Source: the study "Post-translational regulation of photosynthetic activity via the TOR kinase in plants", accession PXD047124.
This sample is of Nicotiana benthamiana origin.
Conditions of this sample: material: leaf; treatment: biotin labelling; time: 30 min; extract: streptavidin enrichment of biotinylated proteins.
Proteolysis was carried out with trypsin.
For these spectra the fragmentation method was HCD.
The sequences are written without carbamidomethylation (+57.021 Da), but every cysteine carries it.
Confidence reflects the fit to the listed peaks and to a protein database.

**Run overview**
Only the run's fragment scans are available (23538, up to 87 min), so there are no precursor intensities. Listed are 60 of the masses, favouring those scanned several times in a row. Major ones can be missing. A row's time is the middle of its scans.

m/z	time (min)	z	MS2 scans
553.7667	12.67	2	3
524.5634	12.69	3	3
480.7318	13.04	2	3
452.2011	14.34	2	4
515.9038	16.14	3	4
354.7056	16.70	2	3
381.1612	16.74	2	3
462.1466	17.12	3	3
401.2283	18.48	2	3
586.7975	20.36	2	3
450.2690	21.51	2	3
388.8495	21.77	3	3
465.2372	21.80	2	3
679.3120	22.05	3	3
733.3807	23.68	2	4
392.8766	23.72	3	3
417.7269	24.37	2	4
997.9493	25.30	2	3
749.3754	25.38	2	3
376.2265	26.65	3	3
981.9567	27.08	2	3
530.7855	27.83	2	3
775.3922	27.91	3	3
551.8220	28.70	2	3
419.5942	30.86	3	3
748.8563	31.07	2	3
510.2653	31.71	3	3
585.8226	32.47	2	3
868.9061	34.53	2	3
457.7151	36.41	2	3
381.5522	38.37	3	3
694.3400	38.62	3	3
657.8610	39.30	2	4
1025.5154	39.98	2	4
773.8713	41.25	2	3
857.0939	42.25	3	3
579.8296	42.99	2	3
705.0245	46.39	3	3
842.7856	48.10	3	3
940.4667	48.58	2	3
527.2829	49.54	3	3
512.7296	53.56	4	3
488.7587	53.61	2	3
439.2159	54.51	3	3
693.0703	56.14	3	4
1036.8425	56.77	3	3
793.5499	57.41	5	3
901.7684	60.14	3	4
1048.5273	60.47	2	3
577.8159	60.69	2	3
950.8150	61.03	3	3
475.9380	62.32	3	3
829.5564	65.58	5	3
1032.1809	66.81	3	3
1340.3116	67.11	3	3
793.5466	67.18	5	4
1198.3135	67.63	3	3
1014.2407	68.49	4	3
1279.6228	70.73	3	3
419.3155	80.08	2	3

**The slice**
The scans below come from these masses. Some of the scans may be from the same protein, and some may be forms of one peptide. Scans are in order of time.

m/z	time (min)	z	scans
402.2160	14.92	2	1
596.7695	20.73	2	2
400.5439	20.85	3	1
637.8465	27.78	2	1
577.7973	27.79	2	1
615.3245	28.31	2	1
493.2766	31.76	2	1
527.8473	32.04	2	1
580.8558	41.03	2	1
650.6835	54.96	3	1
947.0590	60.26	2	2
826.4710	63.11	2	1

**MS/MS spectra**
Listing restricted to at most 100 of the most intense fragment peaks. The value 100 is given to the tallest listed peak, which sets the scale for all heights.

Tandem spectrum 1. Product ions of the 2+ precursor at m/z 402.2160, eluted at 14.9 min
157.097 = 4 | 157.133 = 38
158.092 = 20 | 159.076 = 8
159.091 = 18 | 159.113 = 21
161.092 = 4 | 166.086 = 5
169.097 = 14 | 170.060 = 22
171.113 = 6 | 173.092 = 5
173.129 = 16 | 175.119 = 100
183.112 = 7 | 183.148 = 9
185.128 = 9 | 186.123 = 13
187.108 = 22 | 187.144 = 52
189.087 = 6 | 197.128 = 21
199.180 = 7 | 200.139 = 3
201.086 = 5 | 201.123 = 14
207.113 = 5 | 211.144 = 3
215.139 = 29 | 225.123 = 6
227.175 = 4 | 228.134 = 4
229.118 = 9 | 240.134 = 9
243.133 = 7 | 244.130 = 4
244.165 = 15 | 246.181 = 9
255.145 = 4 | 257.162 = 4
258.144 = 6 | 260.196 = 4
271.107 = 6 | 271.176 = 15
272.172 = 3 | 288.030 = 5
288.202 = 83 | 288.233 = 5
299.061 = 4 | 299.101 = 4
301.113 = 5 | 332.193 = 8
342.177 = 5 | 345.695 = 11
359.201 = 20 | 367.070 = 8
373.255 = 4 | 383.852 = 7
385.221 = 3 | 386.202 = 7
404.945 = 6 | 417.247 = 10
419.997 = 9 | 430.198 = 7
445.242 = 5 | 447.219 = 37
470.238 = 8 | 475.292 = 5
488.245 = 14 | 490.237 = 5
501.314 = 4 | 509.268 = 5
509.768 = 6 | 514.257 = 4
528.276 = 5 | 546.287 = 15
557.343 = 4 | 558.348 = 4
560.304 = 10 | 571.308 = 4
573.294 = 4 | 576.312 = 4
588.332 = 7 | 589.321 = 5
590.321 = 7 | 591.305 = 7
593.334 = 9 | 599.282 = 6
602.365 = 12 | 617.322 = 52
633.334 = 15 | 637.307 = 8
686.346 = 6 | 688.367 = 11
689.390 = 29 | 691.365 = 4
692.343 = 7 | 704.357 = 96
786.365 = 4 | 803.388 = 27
Best hit: VSAEELR
Match confidence: very strong
Also possible: n/a
From: Brefeldin A-inhibited guanine nucleotide-exchange protein 5 (LOC104246226, A0A1U7YAZ8, Nicotiana sylvestris)
What each peak is:
175.119 y1
704.357 y6
288.202 y2
617.322 y5
187.108 b2
159.113 a2
158.092 y1-17
546.287 y4
271.176 y2-17
169.097 b2-18
417.247 y3
240.134 b3-18
686.346 y6-18
258.144 b3
528.276 y4-18

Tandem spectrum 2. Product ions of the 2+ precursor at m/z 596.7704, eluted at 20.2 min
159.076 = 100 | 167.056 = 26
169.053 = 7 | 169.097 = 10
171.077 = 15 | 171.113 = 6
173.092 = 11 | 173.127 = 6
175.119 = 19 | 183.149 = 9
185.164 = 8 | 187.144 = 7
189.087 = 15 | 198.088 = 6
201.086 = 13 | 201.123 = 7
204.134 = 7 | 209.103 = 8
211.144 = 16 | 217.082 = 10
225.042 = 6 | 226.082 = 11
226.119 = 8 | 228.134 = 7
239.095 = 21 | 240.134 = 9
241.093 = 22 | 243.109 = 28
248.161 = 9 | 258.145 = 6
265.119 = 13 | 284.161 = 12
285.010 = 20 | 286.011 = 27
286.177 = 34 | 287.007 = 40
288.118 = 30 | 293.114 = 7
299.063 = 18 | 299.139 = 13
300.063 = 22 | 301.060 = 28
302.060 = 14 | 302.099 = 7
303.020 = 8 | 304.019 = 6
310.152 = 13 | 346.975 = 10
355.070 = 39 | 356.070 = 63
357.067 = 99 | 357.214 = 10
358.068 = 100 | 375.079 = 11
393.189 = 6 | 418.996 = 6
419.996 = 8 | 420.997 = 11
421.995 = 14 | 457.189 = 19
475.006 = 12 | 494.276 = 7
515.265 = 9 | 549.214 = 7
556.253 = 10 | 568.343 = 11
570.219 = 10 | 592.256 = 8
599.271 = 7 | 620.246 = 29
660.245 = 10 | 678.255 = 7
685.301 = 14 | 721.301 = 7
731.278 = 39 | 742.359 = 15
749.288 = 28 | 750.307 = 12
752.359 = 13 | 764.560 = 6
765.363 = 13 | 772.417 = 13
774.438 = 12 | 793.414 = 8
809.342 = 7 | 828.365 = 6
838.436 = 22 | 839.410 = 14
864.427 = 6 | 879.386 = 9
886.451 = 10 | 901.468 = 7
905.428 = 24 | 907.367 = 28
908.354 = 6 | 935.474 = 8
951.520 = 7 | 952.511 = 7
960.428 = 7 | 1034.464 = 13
Best hit: SAEYM(ox)THAPLG
Match confidence: very strong
Also possible: n/a
From: Photosystem II CP43 reaction center protein (psbC, Q3C1I3, Nicotiana sylvestris)
What each peak is:
159.076 b2
286.177 y3
288.118 b3
907.367 b8
905.428 y8
742.359 y7
1034.464 y9
357.214 y4
494.276 y5
171.113 y2-18

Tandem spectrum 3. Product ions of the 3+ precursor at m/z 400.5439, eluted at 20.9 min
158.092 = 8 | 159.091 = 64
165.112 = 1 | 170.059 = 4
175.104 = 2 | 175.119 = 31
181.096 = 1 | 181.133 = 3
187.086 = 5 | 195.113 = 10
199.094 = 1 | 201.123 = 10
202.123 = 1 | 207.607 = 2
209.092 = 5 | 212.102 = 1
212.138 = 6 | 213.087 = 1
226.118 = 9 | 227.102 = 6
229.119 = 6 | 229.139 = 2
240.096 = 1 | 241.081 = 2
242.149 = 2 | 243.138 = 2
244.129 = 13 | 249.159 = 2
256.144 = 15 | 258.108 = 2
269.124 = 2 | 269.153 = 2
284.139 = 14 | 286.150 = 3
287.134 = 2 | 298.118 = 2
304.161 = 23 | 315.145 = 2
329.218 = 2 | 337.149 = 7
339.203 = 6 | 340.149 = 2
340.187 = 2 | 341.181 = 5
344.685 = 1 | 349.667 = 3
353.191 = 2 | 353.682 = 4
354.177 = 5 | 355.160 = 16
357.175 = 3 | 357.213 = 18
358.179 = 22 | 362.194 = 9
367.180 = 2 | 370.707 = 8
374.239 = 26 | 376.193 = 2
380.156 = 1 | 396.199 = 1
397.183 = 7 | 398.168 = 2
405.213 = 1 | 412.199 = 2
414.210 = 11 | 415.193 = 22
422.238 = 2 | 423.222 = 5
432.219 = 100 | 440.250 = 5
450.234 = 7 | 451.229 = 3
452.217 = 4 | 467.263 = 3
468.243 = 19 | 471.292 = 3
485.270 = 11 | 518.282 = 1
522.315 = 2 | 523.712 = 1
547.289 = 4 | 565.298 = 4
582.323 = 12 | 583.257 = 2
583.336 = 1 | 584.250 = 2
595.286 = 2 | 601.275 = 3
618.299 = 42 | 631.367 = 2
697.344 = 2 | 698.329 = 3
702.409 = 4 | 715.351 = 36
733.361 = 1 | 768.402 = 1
Best hit: KDIQPWQER
Match confidence: very strong
Also possible: n/a
From: Photosystem II CP43 reaction center protein (psbC, Q3C1I3, Nicotiana sylvestris)
What each peak is:
432.219 y3
159.091 W immonium
618.299 y4
715.351 y5
175.119 y1
304.161 y2
358.179 y5(2+)
415.193 y3-17
468.243 b4-17
357.213 b3
256.144 int(PW-28)
284.139 int(PW)
244.129 b2
582.323 b5
414.210 y3-18
485.270 b4
201.123 int(DI-28)
226.118 b2-18
158.092 y1-17
227.102 b2-17
229.119 int(DI)
339.203 b3-18
565.298 b5-17
601.275 y4-17
286.150 y2-18
357.175 int(DIQ)
467.263 b4-18
698.329 y5-17
349.667 y5-17(2+)
287.134 y2-17
243.138 b4(2+)
242.149 int(IQ)
412.199 int(QPW)
376.193 b6-17(2+)
258.108 int(QE)
329.218 a3
340.187 b3-17
207.607 y3-18(2+)
315.145 int(WQ)
697.344 y5-18
240.096 int(QE-18)
768.402 b6

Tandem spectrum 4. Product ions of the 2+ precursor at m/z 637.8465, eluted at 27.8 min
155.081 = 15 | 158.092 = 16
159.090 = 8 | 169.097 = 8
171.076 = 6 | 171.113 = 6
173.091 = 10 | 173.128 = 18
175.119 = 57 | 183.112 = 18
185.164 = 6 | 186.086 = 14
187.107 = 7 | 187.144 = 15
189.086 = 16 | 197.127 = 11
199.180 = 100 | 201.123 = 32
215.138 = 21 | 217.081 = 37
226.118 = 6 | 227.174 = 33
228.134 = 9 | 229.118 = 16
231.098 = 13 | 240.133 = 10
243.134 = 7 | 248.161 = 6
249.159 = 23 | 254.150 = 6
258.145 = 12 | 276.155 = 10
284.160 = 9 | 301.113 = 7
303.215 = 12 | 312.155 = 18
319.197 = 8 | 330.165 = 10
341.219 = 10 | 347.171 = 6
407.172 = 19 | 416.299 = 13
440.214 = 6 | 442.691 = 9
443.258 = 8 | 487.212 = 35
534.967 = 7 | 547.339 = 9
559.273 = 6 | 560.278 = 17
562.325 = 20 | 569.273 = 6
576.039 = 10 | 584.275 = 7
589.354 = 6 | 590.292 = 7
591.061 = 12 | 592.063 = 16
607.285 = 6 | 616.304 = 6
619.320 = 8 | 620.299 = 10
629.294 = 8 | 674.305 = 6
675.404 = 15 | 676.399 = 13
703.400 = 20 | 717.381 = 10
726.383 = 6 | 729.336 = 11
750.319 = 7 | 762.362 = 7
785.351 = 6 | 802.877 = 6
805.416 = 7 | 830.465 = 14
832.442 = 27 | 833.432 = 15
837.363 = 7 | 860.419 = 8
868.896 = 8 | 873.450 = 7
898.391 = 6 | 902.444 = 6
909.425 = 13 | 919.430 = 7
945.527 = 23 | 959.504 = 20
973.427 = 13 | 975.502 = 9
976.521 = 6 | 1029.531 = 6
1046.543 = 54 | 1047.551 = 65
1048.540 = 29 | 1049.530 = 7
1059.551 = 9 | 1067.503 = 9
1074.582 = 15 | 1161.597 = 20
Best hit: LSELENTLVEK
Match confidence: very strong
Also possible: n/a
From: Myosin-11 (LOC104215246, A0A1U7V539, Nicotiana sylvestris)
What each peak is:
201.123 b2
832.442 y7
945.527 y8
703.400 y6
1161.597 y10
173.128 a2
183.112 b2-18
312.155 b3-18
1074.582 y9
258.145 y2-18
330.165 b3
276.155 y2
443.258 b4
589.354 y5
Likely co-fragmented peptide: LTSVFGGAAEPPK/2 at m/z 637.34, with b2 215.138, y3 341.219, y8 726.383, y9 873.450, y11 1059.551

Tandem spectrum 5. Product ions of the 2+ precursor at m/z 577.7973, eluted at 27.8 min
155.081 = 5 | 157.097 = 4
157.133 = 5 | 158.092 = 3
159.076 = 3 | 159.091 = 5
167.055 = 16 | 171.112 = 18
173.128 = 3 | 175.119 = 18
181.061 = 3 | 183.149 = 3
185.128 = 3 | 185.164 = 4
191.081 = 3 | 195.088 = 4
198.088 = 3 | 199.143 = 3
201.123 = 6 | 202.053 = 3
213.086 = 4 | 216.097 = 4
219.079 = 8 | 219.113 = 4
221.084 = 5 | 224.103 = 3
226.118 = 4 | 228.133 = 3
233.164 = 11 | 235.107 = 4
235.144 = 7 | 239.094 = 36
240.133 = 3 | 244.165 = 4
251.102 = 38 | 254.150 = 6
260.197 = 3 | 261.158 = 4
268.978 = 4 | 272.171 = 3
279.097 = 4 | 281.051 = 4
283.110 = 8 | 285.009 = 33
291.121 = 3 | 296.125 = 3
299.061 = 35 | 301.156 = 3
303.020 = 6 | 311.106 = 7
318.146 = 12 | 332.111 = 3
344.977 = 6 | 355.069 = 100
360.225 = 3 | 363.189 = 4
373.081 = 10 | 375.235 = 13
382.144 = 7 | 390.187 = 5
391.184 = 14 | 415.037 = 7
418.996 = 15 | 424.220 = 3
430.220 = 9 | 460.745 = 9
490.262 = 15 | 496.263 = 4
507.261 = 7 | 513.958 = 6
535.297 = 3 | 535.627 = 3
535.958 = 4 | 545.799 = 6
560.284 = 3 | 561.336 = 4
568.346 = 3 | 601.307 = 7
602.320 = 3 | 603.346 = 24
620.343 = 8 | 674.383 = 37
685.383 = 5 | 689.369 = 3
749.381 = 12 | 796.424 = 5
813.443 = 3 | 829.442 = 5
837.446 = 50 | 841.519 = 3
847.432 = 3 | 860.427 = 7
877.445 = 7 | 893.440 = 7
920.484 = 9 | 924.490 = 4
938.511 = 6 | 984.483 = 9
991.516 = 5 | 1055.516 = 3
Best hit: VAM(ox)YAIDSLR
Match confidence: very strong
Also possible: n/a
From: Brefeldin A-inhibited guanine nucleotide-exchange protein 5 (LOC104246226, A0A1U7YAZ8, Nicotiana sylvestris)
What each peak is:
837.446 y7
674.383 y6
603.346 y5
175.119 y1
171.112 b2
490.262 y4
375.235 y3
318.146 b3
984.483 y8
920.484 y8-64
382.144 int(AM(ox)Y)
545.799 p-64(2+)
254.150 b3-64
991.516 y9-64
1055.516 y9
158.092 y1-17

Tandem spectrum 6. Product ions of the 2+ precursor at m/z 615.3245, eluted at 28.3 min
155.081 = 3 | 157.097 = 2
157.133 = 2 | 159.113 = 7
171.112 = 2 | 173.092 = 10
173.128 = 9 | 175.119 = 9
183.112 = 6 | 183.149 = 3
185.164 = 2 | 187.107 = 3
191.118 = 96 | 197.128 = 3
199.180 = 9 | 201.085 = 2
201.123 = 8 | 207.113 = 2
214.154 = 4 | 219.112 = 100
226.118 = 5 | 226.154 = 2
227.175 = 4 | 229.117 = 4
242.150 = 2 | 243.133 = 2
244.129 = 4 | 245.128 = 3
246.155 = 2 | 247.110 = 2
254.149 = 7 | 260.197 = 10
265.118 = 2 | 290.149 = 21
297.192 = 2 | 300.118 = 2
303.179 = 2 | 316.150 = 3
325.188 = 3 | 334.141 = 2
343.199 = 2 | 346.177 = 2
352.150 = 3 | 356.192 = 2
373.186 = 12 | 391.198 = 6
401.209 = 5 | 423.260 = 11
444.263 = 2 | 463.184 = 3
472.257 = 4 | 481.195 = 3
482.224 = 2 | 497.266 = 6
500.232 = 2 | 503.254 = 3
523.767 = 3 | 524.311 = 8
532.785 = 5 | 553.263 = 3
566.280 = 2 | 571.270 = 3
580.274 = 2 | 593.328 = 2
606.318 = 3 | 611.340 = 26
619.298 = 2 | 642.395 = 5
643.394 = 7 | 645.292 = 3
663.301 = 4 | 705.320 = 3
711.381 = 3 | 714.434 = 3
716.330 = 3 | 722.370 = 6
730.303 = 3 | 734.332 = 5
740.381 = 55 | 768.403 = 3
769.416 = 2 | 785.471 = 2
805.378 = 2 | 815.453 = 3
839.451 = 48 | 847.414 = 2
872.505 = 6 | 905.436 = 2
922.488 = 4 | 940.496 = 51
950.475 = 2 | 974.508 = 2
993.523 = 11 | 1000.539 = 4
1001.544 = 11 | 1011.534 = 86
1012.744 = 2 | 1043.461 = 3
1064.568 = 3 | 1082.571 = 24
Best hit: FAATVESTYLK
Match confidence: very strong
Also possible: n/a
From: Serine/threonine-protein phosphatase 2A 65 kDa regulatory subunit A beta isoform (LOC104217882, A0A1U7VVT0, Nicotiana sylvestris)
What each peak is:
219.112 b2
191.118 a2
1011.534 y9
740.381 y6
940.496 y8
839.451 y7
611.340 y5
1082.571 y10
290.149 b3
373.186 b4-18
993.523 y9-18
423.260 y3
173.092 int(AT)
260.197 y2
173.128 int(TV-28)
201.123 int(TV)
524.311 y4
497.266 y9-18(2+)
722.370 y6-18
391.198 b4
183.112 int(TV-18)
532.785 y10-18(2+)
226.118 int(AAT-18)
229.117 int(VE)
922.488 y8-18
472.257 b5-18
244.129 int(AAT)
155.081 int(AT-18)
481.195 int(ESTY)
316.150 int(VES)
352.150 int(STY)
1064.568 y10-18
606.318 p-18(2+)
334.141 int(STY-18)
593.328 y5-18
343.199 int(AATV)
265.118 int(TY)

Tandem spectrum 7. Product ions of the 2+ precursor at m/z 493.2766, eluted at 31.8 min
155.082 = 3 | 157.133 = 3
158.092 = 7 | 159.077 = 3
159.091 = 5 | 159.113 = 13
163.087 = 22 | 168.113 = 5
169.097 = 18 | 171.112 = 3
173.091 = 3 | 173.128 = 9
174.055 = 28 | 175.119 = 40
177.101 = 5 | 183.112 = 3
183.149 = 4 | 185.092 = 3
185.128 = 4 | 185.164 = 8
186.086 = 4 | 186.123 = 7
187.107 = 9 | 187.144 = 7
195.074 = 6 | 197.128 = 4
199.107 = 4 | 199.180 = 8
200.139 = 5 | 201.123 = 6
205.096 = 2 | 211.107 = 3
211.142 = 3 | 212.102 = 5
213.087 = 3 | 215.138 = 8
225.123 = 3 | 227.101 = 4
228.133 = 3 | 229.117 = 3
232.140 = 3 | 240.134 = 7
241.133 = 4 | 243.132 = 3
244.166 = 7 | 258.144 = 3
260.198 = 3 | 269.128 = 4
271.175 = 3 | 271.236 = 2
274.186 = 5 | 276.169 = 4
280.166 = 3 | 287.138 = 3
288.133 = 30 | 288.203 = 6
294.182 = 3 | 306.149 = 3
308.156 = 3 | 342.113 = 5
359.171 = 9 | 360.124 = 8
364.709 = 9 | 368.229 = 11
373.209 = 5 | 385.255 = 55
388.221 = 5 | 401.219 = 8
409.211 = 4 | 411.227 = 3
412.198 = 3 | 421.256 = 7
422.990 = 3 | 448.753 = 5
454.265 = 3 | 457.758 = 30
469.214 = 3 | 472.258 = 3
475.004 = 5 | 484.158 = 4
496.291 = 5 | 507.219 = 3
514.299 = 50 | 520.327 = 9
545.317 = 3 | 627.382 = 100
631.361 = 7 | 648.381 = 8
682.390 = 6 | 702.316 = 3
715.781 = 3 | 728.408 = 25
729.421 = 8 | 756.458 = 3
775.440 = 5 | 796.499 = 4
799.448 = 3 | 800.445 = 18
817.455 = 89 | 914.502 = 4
Best hit: APW(kyn)LEPLR
Match confidence: strong
Also possible: n/a
From: Photosystem II CP43 reaction center protein (psbC, Q3C1I3, Nicotiana sylvestris)
What each peak is:
627.382 y5
817.455 y6
385.255 y3
514.299 y4
175.119 y1
288.133 int(PW(kyn))
457.758 y7(2+)
169.097 b2
368.229 y3-17
359.171 b3
401.219 int(PW(kyn)L)
215.138 int(LE-28)
158.092 y1-17
288.203 y2
159.091 W immonium
448.753 y7-18(2+)
496.291 y4-18
227.101 int(EP)
914.502 y7
183.149 int(PL-28)
199.107 int(EP-28)
243.132 int(LE)
271.175 y2-17
799.448 y6-18
472.258 b4
225.123 int(LE-18)
211.142 int(PL)

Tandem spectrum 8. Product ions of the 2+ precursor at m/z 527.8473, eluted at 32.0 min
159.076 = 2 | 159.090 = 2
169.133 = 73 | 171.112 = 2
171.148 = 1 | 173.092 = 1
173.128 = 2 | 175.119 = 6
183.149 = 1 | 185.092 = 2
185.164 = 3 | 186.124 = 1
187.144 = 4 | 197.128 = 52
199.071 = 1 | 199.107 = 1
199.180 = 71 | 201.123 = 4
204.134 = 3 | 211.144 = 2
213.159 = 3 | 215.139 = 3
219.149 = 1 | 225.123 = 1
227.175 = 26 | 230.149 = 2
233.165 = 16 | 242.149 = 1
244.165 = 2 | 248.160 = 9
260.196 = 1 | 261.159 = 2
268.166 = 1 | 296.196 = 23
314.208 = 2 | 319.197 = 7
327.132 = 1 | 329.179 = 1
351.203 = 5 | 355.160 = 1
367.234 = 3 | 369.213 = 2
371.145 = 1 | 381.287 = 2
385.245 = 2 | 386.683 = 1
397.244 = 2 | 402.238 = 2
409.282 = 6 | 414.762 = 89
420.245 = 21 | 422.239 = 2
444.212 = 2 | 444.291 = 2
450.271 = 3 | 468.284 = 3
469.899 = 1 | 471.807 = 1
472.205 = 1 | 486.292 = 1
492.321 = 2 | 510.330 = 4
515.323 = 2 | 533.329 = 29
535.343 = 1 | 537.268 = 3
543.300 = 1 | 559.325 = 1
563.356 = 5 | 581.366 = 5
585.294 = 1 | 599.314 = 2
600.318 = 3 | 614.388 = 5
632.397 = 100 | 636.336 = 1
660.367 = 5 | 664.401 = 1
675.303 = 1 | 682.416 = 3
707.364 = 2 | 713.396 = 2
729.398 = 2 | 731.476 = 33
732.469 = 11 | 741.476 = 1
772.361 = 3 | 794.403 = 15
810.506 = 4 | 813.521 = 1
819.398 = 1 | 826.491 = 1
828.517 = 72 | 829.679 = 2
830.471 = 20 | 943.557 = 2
Best hit: LLPVVITATK
Match confidence: very strong
Also possible: n/a
From: Serine/threonine-protein phosphatase 2A 65 kDa regulatory subunit A beta isoform (LOC104217882, A0A1U7VVT0, Nicotiana sylvestris)
What each peak is:
632.397 y6
414.762 y8(2+)
169.133 int(PV-28)
828.517 y8
199.180 a2
197.128 int(PV)
533.329 y5
227.175 b2
296.196 int(PVV)
420.245 y4
248.160 y2
319.197 y3
409.282 int(LPVV)
581.366 int(PVVITA)
614.388 y6-18
810.506 y8-18
510.330 int(PVVIT)
187.144 int(IT-28)
185.164 int(VI-28)
213.159 int(VI)
215.139 int(IT)
314.208 int(VIT)
230.149 y2-18
515.323 y5-18
385.245 int(VITA)
402.238 y4-18
211.144 int(LP)
183.149 int(LP-28)
173.092 int(TA)
Likely co-fragmented peptide: ILVATDLVGR/2 at m/z 528.82, with y1 175.119, y4 444.291, y6 660.367, y8 830.471, y9 943.557

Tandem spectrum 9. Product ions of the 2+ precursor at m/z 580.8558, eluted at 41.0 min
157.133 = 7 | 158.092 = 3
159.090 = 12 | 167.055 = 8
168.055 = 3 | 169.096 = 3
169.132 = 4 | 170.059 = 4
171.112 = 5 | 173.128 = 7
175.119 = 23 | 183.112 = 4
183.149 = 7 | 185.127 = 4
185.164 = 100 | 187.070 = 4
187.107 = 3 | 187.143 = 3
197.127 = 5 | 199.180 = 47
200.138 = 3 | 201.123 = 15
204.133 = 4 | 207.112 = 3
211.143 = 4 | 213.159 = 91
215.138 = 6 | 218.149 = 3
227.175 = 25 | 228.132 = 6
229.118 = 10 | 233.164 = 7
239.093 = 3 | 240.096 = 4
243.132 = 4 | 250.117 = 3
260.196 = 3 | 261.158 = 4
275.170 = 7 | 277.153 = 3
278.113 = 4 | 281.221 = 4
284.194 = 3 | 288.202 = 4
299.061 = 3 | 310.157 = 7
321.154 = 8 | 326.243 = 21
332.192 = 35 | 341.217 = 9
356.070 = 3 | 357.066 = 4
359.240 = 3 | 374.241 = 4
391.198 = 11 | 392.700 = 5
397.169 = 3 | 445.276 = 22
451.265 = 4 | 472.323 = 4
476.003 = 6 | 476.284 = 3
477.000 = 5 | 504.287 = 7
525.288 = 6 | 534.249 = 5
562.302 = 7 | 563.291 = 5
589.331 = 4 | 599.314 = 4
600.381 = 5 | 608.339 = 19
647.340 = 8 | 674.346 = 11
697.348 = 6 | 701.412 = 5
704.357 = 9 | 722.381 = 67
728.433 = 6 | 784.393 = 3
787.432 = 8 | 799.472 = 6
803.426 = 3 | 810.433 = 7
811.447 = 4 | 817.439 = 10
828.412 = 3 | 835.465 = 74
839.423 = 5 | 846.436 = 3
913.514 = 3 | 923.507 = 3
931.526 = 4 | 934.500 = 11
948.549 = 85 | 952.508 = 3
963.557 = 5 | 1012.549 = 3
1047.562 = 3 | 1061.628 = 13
Best hit: VLLLNYIGGAK
Match confidence: very strong
Also possible: n/a
From: Protoporphyrinogen oxidase, chloroplastic (PPXI, O24163, Nicotiana tabacum)
What each peak is:
185.164 a2
213.159 b2
948.549 y9
835.465 y8
722.381 y7
199.180 int(LL-28)
332.192 y4
227.175 int(LL)
445.276 y5
326.243 b3
608.339 y6
201.123 y2-17
1061.628 y10
391.198 int(LNY)
341.217 int(LLN)
275.170 y3
228.132 int(LN)
171.112 int(IG)
278.113 int(NY)
931.526 y9-17
218.149 y2
250.117 int(NY-28)
200.138 y2-18
277.153 int(YI)

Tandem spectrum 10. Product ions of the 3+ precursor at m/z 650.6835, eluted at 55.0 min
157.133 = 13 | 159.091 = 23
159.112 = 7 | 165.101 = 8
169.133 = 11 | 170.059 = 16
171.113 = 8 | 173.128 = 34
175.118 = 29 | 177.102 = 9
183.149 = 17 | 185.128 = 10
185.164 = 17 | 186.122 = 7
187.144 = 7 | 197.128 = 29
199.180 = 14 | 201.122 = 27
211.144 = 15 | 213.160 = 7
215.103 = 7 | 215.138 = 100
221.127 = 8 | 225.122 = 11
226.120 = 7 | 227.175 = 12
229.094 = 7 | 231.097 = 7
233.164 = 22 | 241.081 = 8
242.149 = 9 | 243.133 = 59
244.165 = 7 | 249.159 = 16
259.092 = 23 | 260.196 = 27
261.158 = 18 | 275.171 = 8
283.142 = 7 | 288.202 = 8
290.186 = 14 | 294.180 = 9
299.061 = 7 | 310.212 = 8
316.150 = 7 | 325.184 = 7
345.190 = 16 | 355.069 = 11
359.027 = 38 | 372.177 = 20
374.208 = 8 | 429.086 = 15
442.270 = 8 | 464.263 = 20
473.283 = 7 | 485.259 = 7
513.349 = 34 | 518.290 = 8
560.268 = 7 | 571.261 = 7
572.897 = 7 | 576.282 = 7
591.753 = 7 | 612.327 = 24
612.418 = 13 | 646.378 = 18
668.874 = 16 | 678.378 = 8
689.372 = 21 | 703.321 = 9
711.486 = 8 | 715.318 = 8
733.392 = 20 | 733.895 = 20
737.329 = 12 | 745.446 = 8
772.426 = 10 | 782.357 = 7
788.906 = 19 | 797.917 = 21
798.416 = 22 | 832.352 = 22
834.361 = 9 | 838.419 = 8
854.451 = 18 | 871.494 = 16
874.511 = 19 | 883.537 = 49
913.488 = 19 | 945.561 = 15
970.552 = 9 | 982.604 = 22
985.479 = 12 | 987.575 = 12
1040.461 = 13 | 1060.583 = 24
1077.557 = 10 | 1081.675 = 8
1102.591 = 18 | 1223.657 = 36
Best hit: ELLEEIYDSIVKEEIK
Match confidence: very strong
Also possible: n/a
From: Brefeldin A-inhibited guanine nucleotide-exchange protein 5 (LOC104246226, A0A1U7YAZ8, Nicotiana sylvestris)
What each peak is:
215.138 a2
243.133 b2
1223.657 y10
260.196 y2
612.327 y10(2+)
1060.583 y9
798.416 y13(2+) 13C
797.917 y13(2+)
733.895 y12(2+) 13C
733.392 y12(2+)
372.177 int(LEE)
788.906 y13-18(2+)
646.378 y5
854.451 y14(2+)
668.874 y11(2+)
945.561 y8
225.122 b2-18
518.290 y4
745.446 y6
473.283 y8(2+)
485.259 b4
316.150 int(DSI)

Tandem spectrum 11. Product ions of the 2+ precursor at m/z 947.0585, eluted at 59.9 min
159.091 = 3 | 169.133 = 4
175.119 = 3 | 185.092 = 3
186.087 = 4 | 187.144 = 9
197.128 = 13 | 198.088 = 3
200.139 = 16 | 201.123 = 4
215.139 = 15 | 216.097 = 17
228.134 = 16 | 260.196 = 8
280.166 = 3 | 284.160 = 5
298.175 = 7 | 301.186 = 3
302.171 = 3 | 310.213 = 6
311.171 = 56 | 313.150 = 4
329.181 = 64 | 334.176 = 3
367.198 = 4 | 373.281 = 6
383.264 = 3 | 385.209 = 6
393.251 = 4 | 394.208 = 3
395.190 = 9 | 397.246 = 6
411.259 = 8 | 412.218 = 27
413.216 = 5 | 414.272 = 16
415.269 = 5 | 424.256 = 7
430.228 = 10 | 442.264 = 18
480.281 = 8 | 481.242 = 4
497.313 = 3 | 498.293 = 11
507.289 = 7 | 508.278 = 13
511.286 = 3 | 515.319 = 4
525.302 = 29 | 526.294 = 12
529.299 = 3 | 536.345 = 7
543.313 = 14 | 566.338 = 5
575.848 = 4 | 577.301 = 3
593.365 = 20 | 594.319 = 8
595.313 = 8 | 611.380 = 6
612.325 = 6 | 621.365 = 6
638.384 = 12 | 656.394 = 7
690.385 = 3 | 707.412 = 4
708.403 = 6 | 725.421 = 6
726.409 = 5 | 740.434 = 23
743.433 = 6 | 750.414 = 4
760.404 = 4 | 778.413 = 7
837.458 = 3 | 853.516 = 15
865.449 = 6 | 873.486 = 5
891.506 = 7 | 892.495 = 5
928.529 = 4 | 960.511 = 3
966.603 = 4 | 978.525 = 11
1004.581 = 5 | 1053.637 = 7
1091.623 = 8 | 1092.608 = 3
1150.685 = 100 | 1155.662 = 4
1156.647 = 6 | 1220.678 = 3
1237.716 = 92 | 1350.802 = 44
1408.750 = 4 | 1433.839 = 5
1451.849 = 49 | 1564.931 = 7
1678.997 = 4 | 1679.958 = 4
Best hit: ITNLTLSPSIIFGYLLK
Match confidence: very strong
Also possible: n/a
From: Photosystem II CP43 reaction center protein (psbC, Q3C1I3, Nicotiana sylvestris)
What each peak is:
1150.685 y10
1237.716 y11
329.181 b3
311.171 b3-18
1451.849 y13
1350.802 y12
525.302 b5-18
740.434 y6
593.365 y5
442.264 b4
216.097 int(TN)
200.139 int(NL-28)
414.272 a4
228.134 int(NL)
215.139 b2
853.516 y7
543.313 b5
197.128 b2-18
638.384 b6-18
430.228 int(TNLT)
187.144 a2
411.259 int(PSII)
260.196 y2
656.394 b6
424.256 b4-18
298.175 int(LSP)
1053.637 y9
1564.931 y14
536.345 y4
725.421 b7-18
373.281 y3
743.433 b7
385.209 int(LSPS)
1433.839 y13-18
284.160 int(TLS-18)
726.409 b7-17
201.123 int(LS)
515.319 a5
575.848 y10(2+)
481.242 int(IFGY)
966.603 y8
301.186 a3
280.166 int(LSP-18)
334.176 int(GYL)
185.092 int(SP)
198.088 int(TN-18)
302.171 int(TLS)

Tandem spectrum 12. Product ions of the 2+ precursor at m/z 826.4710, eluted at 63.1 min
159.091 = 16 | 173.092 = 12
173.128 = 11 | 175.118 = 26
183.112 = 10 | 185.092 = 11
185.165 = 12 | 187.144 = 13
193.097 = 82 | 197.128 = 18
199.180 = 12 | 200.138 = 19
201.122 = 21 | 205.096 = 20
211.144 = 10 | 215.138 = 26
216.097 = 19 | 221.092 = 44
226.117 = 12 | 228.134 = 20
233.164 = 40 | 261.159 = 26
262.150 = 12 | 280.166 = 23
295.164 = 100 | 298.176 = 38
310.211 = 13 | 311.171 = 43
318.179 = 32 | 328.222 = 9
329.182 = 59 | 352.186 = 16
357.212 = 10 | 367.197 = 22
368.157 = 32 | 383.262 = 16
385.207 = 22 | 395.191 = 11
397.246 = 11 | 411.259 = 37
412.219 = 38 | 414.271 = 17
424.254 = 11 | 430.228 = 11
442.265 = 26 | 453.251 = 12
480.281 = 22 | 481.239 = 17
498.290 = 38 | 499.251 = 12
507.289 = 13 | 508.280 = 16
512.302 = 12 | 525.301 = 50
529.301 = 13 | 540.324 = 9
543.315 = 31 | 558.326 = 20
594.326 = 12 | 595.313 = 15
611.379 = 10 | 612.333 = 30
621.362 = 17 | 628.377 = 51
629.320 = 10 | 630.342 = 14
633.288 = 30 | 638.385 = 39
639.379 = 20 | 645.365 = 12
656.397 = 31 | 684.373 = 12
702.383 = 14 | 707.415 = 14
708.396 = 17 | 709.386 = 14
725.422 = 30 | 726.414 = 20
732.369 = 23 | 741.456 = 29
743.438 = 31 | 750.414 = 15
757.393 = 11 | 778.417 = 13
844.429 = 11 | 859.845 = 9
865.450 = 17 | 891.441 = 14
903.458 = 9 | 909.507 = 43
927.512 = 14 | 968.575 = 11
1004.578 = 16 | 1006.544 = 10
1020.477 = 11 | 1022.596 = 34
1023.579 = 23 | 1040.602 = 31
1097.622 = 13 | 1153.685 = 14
Against scan 11, this peptide measures about 241.17 Da lighter. The peaks in common include that scan's b2, b3, b4, b5 and b6. Moved by the same mass: that scan's y4 to 295.164 (y2 here), y5 to 352.186 (y3 here), y6 to 499.251 (y4 here), y7 to 612.333 (y5 here), y8 to 725.422 (y6 here).
Best hit: ITNLTLSPSIIFGYL
Match confidence: very strong
Also possible: n/a
From: Photosystem II CP43 reaction center protein (psbC, Q3C1I3, Nicotiana sylvestris)
What each peak is:
295.164 y2
329.182 b3
525.301 b5-18
909.507 y8
311.171 b3-18
638.385 b6-18
298.176 int(LSP)
411.259 int(PSII)
1022.596 b10-18
318.179 int(IFG)
368.157 int(FGY)
1040.602 b10
543.315 b5
656.397 b6
725.422 y6
612.333 y5
442.265 b4
215.138 b2
280.166 int(LSP-18)
1023.579 b10-17
385.207 int(LSPS)
558.326 int(PSIIF)
197.128 b2-18
414.271 a4
352.186 y3
1153.685 b11
927.512 b9
310.211 int(LTL-18)
187.144 a2
499.251 y4
424.254 b4-18
430.228 int(TNLT)
328.222 int(LTL)

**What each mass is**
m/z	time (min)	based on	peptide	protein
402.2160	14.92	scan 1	VSAEELR	Brefeldin A-inhibited guanine nucleotide-exchange protein 5 (A0A1U7YAZ8)
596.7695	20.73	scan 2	SAEYM(ox)THAPLG	psbC
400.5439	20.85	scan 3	KDIQPWQER	psbC
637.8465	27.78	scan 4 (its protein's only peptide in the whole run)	LSELENTLVEK	Myosin-11 (A0A1U7V539) (rests on one peptide)
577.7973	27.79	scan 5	VAM(ox)YAIDSLR	Brefeldin A-inhibited guanine nucleotide-exchange protein 5 (A0A1U7YAZ8)
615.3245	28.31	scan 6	FAATVESTYLK	Serine/threonine-protein phosphatase 2A 65 kDa regulatory subunit A beta isoform (A0A1U7VVT0)
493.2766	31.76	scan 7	APW(kyn)LEPLR	psbC
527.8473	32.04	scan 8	LLPVVITATK	Serine/threonine-protein phosphatase 2A 65 kDa regulatory subunit A beta isoform (A0A1U7VVT0)
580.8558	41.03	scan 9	VLLLNYIGGAK	PPXI
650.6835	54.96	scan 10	ELLEEIYDSIVKEEIK	Brefeldin A-inhibited guanine nucleotide-exchange protein 5 (A0A1U7YAZ8)
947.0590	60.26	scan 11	ITNLTLSPSIIFGYLLK	psbC
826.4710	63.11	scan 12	ITNLTLSPSIIFGYL	psbC

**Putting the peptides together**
- Scans 1, 5 and 10: 3 peptides of Brefeldin A-inhibited guanine nucleotide-exchange protein 5 (LOC104246226, A0A1U7YAZ8, Nicotiana sylvestris). These scans cover residues 765-780, 1023-1029 and 1078-1087 of its 1575 residues.
- Scans 2, 3, 7, 11 and 12: 5 peptides of Photosystem II CP43 reaction center protein (psbC, Q3C1I3, Nicotiana sylvestris). These scans cover residues 187-203, 351-358, 370-378 and 380-390 of its 461 residues.
- Scans 6 and 8: 2 peptides of Serine/threonine-protein phosphatase 2A 65 kDa regulatory subunit A beta isoform (LOC104217882, A0A1U7VVT0, Nicotiana sylvestris). These scans cover residues 190-200 and 515-524 of its 587 residues.